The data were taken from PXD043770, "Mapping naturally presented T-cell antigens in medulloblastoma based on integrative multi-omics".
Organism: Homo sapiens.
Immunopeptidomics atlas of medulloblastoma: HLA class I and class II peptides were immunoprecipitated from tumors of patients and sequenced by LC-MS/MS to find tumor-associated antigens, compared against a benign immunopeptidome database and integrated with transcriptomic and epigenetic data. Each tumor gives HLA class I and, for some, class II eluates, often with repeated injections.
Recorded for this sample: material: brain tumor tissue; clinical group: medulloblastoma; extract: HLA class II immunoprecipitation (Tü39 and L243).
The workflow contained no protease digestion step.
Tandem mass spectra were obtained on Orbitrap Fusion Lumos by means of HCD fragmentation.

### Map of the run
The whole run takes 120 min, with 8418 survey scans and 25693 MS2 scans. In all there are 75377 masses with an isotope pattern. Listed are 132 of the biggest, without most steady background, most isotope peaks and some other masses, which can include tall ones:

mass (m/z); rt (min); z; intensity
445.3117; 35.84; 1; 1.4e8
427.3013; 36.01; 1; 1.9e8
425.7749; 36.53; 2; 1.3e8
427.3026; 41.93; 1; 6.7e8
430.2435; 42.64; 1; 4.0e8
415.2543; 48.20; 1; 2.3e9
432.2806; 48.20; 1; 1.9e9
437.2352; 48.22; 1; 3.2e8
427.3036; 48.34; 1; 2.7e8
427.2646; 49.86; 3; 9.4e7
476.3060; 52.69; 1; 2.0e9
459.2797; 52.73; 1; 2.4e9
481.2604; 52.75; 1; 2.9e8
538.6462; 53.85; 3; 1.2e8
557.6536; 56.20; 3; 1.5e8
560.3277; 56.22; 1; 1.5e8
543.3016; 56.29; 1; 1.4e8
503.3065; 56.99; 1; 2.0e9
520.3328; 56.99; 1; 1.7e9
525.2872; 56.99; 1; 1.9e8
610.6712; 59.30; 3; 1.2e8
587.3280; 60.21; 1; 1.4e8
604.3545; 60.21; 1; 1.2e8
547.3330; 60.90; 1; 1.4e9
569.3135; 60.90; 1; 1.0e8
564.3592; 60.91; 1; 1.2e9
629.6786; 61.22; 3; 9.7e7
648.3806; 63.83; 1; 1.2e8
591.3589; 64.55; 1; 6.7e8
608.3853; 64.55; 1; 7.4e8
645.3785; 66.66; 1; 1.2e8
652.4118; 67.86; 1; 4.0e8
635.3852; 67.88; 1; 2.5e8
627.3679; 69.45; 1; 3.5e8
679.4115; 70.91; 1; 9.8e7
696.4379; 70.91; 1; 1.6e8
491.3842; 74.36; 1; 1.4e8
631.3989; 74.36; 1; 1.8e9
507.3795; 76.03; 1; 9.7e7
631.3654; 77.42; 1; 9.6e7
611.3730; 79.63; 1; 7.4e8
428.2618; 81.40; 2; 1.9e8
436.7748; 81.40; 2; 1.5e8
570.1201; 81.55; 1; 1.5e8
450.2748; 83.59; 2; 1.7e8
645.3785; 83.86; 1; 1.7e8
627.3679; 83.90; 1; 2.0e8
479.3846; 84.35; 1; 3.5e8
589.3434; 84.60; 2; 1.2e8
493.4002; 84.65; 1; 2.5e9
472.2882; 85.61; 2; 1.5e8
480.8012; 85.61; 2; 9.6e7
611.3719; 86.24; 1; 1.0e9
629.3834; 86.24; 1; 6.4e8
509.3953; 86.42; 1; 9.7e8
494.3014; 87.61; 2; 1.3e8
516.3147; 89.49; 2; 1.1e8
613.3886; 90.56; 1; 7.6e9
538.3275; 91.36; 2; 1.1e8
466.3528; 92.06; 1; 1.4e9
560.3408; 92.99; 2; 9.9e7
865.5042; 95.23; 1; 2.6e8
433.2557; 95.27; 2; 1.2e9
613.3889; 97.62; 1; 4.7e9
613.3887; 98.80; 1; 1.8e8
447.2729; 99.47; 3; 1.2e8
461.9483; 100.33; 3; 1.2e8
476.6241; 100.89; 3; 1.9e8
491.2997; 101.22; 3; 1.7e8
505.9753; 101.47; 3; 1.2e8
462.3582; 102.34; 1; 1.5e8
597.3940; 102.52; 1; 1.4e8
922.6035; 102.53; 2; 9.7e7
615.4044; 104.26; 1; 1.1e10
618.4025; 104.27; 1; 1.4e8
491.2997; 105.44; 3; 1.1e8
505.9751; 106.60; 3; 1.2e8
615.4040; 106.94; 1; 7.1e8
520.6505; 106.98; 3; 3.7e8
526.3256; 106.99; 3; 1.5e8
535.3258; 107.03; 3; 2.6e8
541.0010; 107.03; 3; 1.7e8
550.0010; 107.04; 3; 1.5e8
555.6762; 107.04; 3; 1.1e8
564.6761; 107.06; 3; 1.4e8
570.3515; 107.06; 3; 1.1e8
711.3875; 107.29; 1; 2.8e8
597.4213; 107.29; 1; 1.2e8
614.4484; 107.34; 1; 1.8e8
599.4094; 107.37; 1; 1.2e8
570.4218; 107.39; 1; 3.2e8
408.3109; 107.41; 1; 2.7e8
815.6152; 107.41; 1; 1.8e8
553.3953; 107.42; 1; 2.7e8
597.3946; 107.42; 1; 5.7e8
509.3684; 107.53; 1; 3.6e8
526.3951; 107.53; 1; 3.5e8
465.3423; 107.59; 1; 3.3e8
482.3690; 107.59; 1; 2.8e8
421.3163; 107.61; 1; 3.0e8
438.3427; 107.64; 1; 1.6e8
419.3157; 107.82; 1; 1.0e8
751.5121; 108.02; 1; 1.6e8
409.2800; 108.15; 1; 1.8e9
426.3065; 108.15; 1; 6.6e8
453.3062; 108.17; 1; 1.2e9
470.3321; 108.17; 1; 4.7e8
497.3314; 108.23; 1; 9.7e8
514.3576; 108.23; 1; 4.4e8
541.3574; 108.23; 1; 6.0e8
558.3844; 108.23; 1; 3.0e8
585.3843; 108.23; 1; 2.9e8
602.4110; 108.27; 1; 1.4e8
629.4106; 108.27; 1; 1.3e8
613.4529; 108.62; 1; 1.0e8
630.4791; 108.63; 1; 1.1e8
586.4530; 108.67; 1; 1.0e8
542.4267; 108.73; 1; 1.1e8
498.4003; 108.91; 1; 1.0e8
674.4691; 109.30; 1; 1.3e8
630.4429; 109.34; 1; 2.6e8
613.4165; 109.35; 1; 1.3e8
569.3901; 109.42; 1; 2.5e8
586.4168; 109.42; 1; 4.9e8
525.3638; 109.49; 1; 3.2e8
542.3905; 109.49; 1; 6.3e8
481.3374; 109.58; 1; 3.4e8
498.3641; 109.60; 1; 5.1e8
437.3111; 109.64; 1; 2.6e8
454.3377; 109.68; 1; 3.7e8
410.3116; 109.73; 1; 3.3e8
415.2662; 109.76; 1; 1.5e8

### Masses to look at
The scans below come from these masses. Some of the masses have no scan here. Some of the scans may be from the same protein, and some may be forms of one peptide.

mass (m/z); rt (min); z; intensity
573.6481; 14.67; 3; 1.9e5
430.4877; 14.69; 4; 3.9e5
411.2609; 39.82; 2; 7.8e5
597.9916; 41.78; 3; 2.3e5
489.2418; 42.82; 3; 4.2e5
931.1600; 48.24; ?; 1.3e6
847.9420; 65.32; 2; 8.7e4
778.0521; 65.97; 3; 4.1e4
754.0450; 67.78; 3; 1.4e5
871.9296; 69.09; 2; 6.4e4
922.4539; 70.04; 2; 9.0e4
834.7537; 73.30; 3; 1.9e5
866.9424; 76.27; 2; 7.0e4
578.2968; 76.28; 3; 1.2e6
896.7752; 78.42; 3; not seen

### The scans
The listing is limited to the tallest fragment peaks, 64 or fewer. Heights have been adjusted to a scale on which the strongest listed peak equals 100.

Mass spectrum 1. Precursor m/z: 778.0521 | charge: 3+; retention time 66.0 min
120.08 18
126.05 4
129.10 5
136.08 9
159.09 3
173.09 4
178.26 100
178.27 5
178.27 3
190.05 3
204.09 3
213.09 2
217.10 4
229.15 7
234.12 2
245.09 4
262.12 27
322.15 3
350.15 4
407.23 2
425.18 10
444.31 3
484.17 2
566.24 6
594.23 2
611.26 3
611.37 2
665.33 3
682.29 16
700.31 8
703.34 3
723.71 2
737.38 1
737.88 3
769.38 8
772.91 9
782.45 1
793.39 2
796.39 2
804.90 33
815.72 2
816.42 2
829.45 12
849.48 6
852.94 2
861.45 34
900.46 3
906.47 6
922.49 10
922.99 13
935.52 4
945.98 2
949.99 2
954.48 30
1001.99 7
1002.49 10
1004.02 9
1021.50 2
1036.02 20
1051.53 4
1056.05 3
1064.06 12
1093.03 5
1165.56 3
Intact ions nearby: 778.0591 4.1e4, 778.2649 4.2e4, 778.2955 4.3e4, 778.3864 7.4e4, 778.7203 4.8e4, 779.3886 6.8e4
Peaks accounted for: y5 (665.33) | y6 (793.39) | y7 (906.47) | y8 (1021.50) | y13++ (769.38) | y14++ (804.90) | y15++ (861.45) | y16++ (954.48) | y17++ (1036.02) | b2 (262.12) | b3 (425.18) | b4 (611.26) | y13-CH4SO++ (737.38) | y14-CH4SO++ (772.91) | y14-NH3++ (796.39) | y15-CH4SO++ (829.45) | y16-CH4SO++ (922.49) | y16-NH3++ (945.98) | y17-CH4SO++ (1004.02) | b2-NH3 (245.09) | b4-NH3 (594.23) | a2 (234.12) | int(YW-CO) (322.15) | int(YW) (350.15) | imm(F) (120.08) | imm(Y) (136.08) | imm(W) (159.09) | y16-CH4SO++ 13C (922.99)
Shortlist:
1) FNYWIASSRSVDLQTRIM[Oxidation]E - 0.99
From: Golgi membrane protein 1 (GOLM1, Q8NBJ4)

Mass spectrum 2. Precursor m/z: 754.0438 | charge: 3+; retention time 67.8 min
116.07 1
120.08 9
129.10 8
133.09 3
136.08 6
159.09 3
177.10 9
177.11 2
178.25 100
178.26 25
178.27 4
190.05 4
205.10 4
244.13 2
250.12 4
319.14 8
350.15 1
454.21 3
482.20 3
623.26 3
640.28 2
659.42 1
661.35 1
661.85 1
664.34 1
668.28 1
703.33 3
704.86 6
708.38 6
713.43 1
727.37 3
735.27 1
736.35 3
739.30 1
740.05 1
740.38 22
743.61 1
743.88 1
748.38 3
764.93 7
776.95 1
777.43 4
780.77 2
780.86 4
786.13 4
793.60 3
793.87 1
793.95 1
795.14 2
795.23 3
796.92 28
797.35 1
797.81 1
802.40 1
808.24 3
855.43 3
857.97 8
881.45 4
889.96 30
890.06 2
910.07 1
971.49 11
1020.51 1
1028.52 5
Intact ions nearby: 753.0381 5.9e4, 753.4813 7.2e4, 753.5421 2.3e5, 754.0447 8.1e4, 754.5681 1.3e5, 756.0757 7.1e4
Peaks accounted for: y5 (664.34) | y6 (777.43) | y11++ (661.35) | y12++ (704.86) | y13++ (740.38) | y14++ (796.92) | y15++ (889.96) | y16++ (971.49) | y17++ (1028.52) | b2 (205.10) | b3 (319.14) | b4 (482.20) | b5 (668.28) | y6-CH4SO (713.43) | y13-CH4SO++ (708.38) | y14-CH4SO++ (764.93) | y15-CH4SO++ (857.97) | y15-NH3++ (881.45) | a2 (177.10) | a4 (454.21) | a5 (640.28) | int(YW) (350.15) | imm(F) (120.08) | imm(Y) (136.08) | imm(W) (159.09) | y11++ 13C (661.85)
Shortlist:
1) GFNYWIASSRSVDLQTRIM[Oxidation] - 0.99
From: Golgi membrane protein 1 (GOLM1, Q8NBJ4)

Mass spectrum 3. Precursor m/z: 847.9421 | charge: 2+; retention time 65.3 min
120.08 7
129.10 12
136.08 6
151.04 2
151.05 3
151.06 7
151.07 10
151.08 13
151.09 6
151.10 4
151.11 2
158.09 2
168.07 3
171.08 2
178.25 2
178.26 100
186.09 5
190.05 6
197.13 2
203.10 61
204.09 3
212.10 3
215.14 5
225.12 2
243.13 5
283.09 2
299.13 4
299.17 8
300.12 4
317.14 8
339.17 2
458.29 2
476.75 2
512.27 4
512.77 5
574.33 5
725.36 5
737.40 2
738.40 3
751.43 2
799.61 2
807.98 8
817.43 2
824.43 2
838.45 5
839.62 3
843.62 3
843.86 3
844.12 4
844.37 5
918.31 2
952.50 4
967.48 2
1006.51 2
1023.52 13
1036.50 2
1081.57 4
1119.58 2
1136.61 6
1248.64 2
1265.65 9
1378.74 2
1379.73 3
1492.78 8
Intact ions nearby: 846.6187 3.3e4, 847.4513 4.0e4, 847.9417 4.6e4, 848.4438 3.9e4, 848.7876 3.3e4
Peaks accounted for: y2 (203.10) | y3 (317.14) | b2 (186.09) | b3 (299.17) | b5 (574.33) | b6 (737.40) | b7 (824.43) | b8 (952.50) | b8++ (476.75) | b9 (1023.52) | b9++ (512.27) | b10 (1136.61) | b11 (1265.65) | b12 (1378.74) | b13 (1492.78) | y3-H2O (299.13) | y3-NH3 (300.12) | b10-NH3 (1119.58) | a2 (158.09) | imm(F) (120.08) | imm(Y) (136.08) | b9++ 13C (512.77)
Shortlist:
1) NAIKFYSQAIELNPS - 0.99
From: Serine/threonine-protein phosphatase 5 (PPP5C, P53041)

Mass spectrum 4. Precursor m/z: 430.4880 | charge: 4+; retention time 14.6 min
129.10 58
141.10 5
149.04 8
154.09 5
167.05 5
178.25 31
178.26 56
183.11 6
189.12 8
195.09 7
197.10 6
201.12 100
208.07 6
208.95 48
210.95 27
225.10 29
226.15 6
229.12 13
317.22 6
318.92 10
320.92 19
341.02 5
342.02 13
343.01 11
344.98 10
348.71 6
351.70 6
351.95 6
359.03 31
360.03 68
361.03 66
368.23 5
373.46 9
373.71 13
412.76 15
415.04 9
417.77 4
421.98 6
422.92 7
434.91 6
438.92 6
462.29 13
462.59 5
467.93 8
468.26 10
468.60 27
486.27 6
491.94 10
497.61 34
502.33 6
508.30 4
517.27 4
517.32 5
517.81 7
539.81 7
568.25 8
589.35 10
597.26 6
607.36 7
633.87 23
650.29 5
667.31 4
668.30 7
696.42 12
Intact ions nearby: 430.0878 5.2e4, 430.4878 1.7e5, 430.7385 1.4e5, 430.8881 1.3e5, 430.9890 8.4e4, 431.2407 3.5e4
Peaks accounted for: y2 (189.12) | y3 (317.22) | y5 (502.33) | y7 (696.42) | y7++ (348.71) | y8++ (412.76) | y9++ (462.29) | y13++ (633.87) | y13+++ (422.92) | y14+++ (468.60) | y14++++ (351.70) | y15+++ (497.61) | y15++++ (373.46) | b2 (229.12) | b6 (597.26) | b7 (668.30) | y10-NH3++ (517.81) | b7-H2O (650.29) | a2 (201.12) | y14++++ 13C (351.95) | y15++++ 13C (373.71)
Shortlist:
1) DLSHGSAQVKGHGKKVA - 0.99
From: Hemoglobin subunit alpha (HBA1, P69905) (or a close relative)

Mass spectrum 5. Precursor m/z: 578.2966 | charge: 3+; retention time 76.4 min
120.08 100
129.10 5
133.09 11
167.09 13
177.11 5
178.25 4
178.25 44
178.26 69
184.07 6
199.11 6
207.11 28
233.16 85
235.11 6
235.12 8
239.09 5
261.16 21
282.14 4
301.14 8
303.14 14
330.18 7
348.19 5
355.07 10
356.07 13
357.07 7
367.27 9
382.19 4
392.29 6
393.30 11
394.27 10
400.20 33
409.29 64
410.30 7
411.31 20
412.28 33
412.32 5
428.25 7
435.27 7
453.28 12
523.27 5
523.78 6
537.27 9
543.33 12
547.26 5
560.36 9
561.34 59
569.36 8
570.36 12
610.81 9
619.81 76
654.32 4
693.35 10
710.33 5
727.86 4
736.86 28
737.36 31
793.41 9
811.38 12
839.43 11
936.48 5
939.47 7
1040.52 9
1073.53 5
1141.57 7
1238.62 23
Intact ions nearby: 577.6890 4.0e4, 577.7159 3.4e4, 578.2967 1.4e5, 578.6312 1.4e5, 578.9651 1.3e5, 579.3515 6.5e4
Peaks accounted for: y2 (303.14) | y3 (400.20) | y4 (547.26) | y5 (710.33) | y6 (811.38) | y7 (939.47) | y8 (1040.52) | y9 (1141.57) | y10 (1238.62) | y10++ (619.81) | y11++ (693.35) | y12++ (736.86) | y13++ (793.41) | b2 (261.16) | b3 (348.19) | y3-H2O (382.19) | y10-H2O++ (610.81) | y12-H2O++ (727.86) | b3-H2O (330.18) | a2 (233.16) | int(PT) (199.11) | int(SF-CO) (207.11) | int(SF) (235.11) | int(PH) (235.12) | int(PTTK) (428.25) | imm(F) (120.08) | y12++ 13C (737.36)
Shortlist:
1) FLSFPTTKTYFPHF - 0.99
From: Hemoglobin subunit alpha (HBA1, P69905) (or a close relative)

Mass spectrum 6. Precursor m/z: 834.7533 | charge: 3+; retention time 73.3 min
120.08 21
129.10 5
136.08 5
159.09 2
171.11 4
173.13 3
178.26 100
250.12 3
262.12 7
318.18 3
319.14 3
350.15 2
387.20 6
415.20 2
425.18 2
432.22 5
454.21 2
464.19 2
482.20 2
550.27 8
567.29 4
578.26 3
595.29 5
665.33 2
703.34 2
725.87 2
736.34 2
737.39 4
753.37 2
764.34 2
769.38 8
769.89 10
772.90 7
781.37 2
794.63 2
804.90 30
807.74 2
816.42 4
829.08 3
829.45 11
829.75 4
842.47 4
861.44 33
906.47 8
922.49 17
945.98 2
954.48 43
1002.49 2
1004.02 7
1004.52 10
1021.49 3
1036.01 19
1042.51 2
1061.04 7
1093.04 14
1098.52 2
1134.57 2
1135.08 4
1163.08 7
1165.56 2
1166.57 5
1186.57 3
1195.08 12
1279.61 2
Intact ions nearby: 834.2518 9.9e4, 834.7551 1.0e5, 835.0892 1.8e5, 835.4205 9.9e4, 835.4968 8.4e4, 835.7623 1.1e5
Compared with scan 1, the neutral mass is about 170.10 Da heavier. Shared peaks include that scan's y5, y7, y8, y13++, y14++, y15++, y16++ and y17++. Shifted by that mass: scan 1's b2 to 432.22 (b4 here), b3 to 595.29 (b5 here), b4 to 781.37 (b6 here).
Peaks accounted for: y5 (665.33) | y7 (906.47) | y8 (1021.49) | y12++ (725.87) | y13++ (769.38) | y14++ (804.90) | y15++ (861.44) | y16++ (954.48) | y17++ (1036.01) | y18++ (1093.04) | y19++ (1166.57) | y20++ (1195.08) | b2 (171.11) | b3 (318.18) | b4 (432.22) | b5 (595.29) | b6 (781.37) | y7-CH4SO (842.47) | y14-CH4SO++ (772.90) | y15-CH4SO++ (829.45) | y16-CH4SO++ (922.49) | y16-NH3++ (945.98) | y17-CH4SO++ (1004.02) | y18-CH4SO++ (1061.04) | y19-CH4SO++ (1134.57) | y20-CH4SO++ (1163.08) | y20-NH3++ (1186.57) | b4-NH3 (415.20) | b5-NH3 (578.26) | b6-NH3 (764.34) | a5 (567.29) | a6 (753.37) | precursor-NH3+++ (829.08) | int(FN) (262.12) | int(GFN) (319.14) | int(YW) (350.15) | int(FNY) (425.18) | int(NYW) (464.19) | int(GFNY) (482.20) | imm(F) (120.08) | imm(Y) (136.08) | imm(W) (159.09) | y13++ 13C (769.89) | y17-CH4SO++ 13C (1004.52) | y19-CH4SO++ 13C (1135.08)
Shortlist:
1) LGFNYWIASSRSVDLQTRIM[Oxidation]E - 0.99
From: Golgi membrane protein 1 (GOLM1, Q8NBJ4)

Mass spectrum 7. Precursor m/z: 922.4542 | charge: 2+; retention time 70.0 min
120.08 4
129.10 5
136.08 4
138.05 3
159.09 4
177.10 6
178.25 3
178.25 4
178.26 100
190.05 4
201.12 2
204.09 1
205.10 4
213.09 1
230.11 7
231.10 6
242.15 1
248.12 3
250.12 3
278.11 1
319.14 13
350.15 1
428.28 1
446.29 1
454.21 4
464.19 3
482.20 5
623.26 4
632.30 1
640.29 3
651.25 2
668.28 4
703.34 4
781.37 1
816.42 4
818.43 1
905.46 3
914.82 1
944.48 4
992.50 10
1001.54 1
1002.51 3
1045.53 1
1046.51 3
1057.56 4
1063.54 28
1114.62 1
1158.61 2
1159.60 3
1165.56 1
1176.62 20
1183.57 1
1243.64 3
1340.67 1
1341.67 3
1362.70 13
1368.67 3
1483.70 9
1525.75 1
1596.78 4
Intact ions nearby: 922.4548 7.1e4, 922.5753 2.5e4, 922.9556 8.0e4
Relative to scan 2, this peptide measures about 416.22 Da lighter. Recurring here: that scan's b2, b3, b4 and b5. Shifted by that mass: scan 2's y5 to 248.12 (y2 here).
Peaks accounted for: y2 (248.12) | y7 (818.43) | y8 (905.46) | y9 (992.50) | y10 (1063.54) | y11 (1176.62) | y12 (1362.70) | y13 (1525.75) | b2 (205.10) | b3 (319.14) | b4 (482.20) | b5 (668.28) | b6 (781.37) | b12 (1368.67) | b13 (1483.70) | b14 (1596.78) | y2-H2O (230.11) | y2-NH3 (231.10) | y10-H2O (1045.53) | y10-NH3 (1046.51) | y11-H2O (1158.61) | y11-NH3 (1159.60) | b4-H2O (464.19) | b5-NH3 (651.25) | a2 (177.10) | a4 (454.21) | a5 (640.29) | a12 (1340.67) | int(LQ) (242.15) | int(NY-CO) (250.12) | int(NY) (278.11) | int(YW) (350.15) | imm(F) (120.08) | imm(Y) (136.08) | imm(W) (159.09)
Shortlist:
1) GFNYWIASSRSVDLQT - 0.99
From: Golgi membrane protein 1 (GOLM1, Q8NBJ4)

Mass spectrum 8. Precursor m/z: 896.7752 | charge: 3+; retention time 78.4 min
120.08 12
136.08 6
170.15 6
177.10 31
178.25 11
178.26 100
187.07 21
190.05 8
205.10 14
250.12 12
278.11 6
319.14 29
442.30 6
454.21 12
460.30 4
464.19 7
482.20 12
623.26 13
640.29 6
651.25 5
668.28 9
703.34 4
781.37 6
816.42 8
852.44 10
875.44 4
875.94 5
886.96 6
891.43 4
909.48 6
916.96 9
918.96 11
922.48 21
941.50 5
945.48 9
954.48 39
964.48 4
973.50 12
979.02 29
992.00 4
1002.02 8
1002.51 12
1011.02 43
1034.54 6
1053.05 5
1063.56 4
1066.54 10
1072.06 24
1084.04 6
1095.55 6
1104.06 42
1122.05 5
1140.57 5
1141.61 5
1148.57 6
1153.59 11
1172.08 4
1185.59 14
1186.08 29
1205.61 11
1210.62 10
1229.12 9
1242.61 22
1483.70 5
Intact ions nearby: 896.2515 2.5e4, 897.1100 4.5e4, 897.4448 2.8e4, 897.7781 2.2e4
Relative to scan 2, this peptide measures about 428.19 Da heavier. The peaks in common include scan 2's b2, b3, b4 and b5. Moved by the same mass, divided by the ion's charge: scan 2's y6 to 1205.61 (y10 here), y11++ to 875.44 (y15++ here), y12++ to 918.96 (y16++ here), y13++ to 954.48 (y17++ here), y14++ to 1011.02 (y18++ here).
Peaks accounted for: y8 (964.48) | y10 (1205.61) | y15++ (875.44) | y16++ (918.96) | y17++ (954.48) | y18++ (1011.02) | y19++ (1104.06) | y20++ (1185.59) | b2 (205.10) | b3 (319.14) | b4 (482.20) | b5 (668.28) | b6 (781.37) | b13 (1483.70) | b20++ (1186.08) | b21++ (1242.61) | y2-H2O (187.07) | y16-CH4SO++ (886.96) | y17-CH4SO++ (922.48) | y17-H2O++ (945.48) | y18-CH4SO++ (979.02) | y18-H2O++ (1002.02) | y18-NH3++ (1002.51) | y19-CH4SO++ (1072.06) | y19-NH3++ (1095.55) | y20-CH4SO++ (1153.59) | b4-H2O (464.19) | b5-NH3 (651.25) | a2 (177.10) | a4 (454.21) | a5 (640.29) | int(NY-CO) (250.12) | int(NY) (278.11) | imm(F) (120.08) | imm(Y) (136.08) | y15++ 13C (875.94)
Shortlist:
1) GFNYWIASSRSVDLQTRIM[Oxidation]ELEG - 0.99
From: Golgi membrane protein 1 (GOLM1, Q8NBJ4)

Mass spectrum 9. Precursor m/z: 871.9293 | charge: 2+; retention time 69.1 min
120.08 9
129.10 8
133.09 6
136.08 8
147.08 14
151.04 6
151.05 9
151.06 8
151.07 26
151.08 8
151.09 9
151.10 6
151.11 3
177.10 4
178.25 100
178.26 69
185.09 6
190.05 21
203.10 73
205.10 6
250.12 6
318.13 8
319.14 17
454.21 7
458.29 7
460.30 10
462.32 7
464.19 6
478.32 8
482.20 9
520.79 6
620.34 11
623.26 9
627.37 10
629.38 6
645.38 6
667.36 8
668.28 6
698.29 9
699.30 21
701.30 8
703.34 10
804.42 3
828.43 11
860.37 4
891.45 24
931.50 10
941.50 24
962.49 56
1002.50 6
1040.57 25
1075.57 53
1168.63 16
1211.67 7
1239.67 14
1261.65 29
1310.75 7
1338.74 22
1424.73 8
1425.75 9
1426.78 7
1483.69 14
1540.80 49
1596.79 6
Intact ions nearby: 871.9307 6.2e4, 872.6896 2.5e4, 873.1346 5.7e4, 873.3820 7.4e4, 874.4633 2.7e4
Against scan 7, the neutral mass is about 101.05 Da lighter. Shared peaks include scan 7's b2, b3, b4, b5, b13 and b14. Moved by the same mass: that scan's y2 to 147.08 (y1 here), y8 to 804.42 (y7 here), y9 to 891.45 (y8 here), y10 to 962.49 (y9 here), y11 to 1075.57 (y10 here).
Peaks accounted for: y1 (147.08) | y7 (804.42) | y8 (891.45) | y9 (962.49) | y10 (1075.57) | y11 (1261.65) | y12 (1424.73) | b2 (205.10) | b3 (319.14) | b4 (482.20) | b5 (668.28) | b13 (1483.69) | b14 (1596.79) | b4-H2O (464.19) | a2 (177.10) | a4 (454.21) | imm(F) (120.08) | imm(Y) (136.08)
Shortlist:
1) GFNYWIASSRSVDLQ - 0.99
From: Golgi membrane protein 1 (GOLM1, Q8NBJ4)
Likely also present: NVERLSELVQAVSDPS (2+), giving y2 (203.10) | y3 (318.13) | b7 (828.43) | b8 (941.50) | b9 (1040.57) | b10 (1168.63) | b11 (1239.67) | b12 (1338.74) | b14 (1540.80)

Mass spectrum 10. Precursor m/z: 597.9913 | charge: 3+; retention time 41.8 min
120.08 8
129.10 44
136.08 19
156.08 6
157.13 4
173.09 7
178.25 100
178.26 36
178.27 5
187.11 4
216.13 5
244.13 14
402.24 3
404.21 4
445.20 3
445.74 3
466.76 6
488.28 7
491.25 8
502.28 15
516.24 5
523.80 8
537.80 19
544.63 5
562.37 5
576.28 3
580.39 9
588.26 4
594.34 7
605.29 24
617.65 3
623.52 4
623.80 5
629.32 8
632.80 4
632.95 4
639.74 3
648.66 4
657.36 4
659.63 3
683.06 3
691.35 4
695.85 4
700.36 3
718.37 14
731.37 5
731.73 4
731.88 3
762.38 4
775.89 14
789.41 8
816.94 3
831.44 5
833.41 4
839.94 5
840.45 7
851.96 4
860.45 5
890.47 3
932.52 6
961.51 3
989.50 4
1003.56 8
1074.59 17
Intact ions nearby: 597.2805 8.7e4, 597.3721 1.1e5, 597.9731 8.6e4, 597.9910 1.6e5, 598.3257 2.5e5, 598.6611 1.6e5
Peaks accounted for: y4 (404.21) | y5 (491.25) | y6 (605.29) | y7 (718.37) | y8 (789.41) | y9 (860.45) | y14++ (775.89) | y15++ (839.94) | b6++ (402.24) | b7 (932.52) | b7++ (466.76) | b8 (1003.56) | b8++ (502.28) | b9 (1074.59) | b9++ (537.80) | b10++ (594.34) | b15++ (851.96) | y6-NH3 (588.26) | y7-H2O (700.36) | y15-NH3++ (831.44) | int(NSKD) (445.20) | imm(Y) (136.08)
Shortlist:
1) IKLREYEAALNSKDAA - 0.99
From: Lamin-B1 (LMNB1, P20700)

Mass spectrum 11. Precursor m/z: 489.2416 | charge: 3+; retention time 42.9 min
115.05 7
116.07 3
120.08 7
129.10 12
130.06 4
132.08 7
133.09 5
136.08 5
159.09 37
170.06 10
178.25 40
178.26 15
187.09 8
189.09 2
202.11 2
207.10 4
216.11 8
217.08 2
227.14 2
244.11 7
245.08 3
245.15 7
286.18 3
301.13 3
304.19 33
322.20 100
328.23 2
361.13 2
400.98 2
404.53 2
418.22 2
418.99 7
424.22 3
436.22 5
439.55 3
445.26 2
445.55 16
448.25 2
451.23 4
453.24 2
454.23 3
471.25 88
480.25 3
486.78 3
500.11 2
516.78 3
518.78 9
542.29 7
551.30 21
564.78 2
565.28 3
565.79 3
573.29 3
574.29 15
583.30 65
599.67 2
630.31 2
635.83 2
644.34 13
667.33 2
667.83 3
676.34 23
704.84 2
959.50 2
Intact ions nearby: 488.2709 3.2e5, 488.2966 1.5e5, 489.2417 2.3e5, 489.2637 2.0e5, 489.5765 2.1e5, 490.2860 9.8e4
Peaks accounted for: y2 (207.10) | y8++ (445.26) | y9++ (518.78) | y10++ (583.30) | y11++ (676.34) | y11+++ (451.23) | y12++ (704.84) | b2 (115.05) | b3 (301.13) | b11++ (630.31) | y2-H2O (189.09) | y4-H2O (361.13) | y9-CH4SO++ (486.78) | y10-CH4SO++ (551.30) | y10-H2O++ (574.29) | y11-CH4SO++ (644.34) | y11-H2O++ (667.33) | y11-NH3++ (667.83) | imm(W) (159.09)
Shortlist:
1) GGWEM[Oxidation]IRKIGDTS - 0.99
From: Lamin-B1 (LMNB1, P20700)

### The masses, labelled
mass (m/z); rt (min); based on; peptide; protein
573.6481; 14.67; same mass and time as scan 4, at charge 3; DLSHGSAQVKGHGKKVA; HBA1 (or a close relative)
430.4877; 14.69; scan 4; DLSHGSAQVKGHGKKVA; HBA1 (or a close relative)
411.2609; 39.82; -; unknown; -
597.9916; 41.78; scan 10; IKLREYEAALNSKDAA; LMNB1
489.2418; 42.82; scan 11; GGWEM[Oxidation]IRKIGDTS; LMNB1
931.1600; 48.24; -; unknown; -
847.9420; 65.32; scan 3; NAIKFYSQAIELNPS; PPP5C
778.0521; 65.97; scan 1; FNYWIASSRSVDLQTRIM[Oxidation]E; GOLM1
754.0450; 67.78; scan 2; GFNYWIASSRSVDLQTRIM[Oxidation]; GOLM1
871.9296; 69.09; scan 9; GFNYWIASSRSVDLQ; GOLM1
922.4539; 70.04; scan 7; GFNYWIASSRSVDLQT; GOLM1
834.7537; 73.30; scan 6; LGFNYWIASSRSVDLQTRIM[Oxidation]E; GOLM1
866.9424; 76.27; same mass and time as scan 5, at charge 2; FLSFPTTKTYFPHF; HBA1 (or a close relative)
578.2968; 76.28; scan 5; FLSFPTTKTYFPHF; HBA1 (or a close relative)
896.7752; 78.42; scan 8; GFNYWIASSRSVDLQTRIM[Oxidation]ELEG; GOLM1

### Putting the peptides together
- Scans 1, 2, 6, 7, 8 and 9: 6 peptides of Golgi membrane protein 1 (GOLM1, Q8NBJ4). These scans cover residues 28-51 of its 401 residues.
- Scans 4 and 5: 2 peptides of Hemoglobin subunit alpha (HBA1, P69905). These scans cover residues 34-64 of its 142 residues.
- Scans 10 and 11: 2 peptides of Lamin-B1 (LMNB1, P20700). These scans cover residues 133-148 and 467-479 of its 586 residues.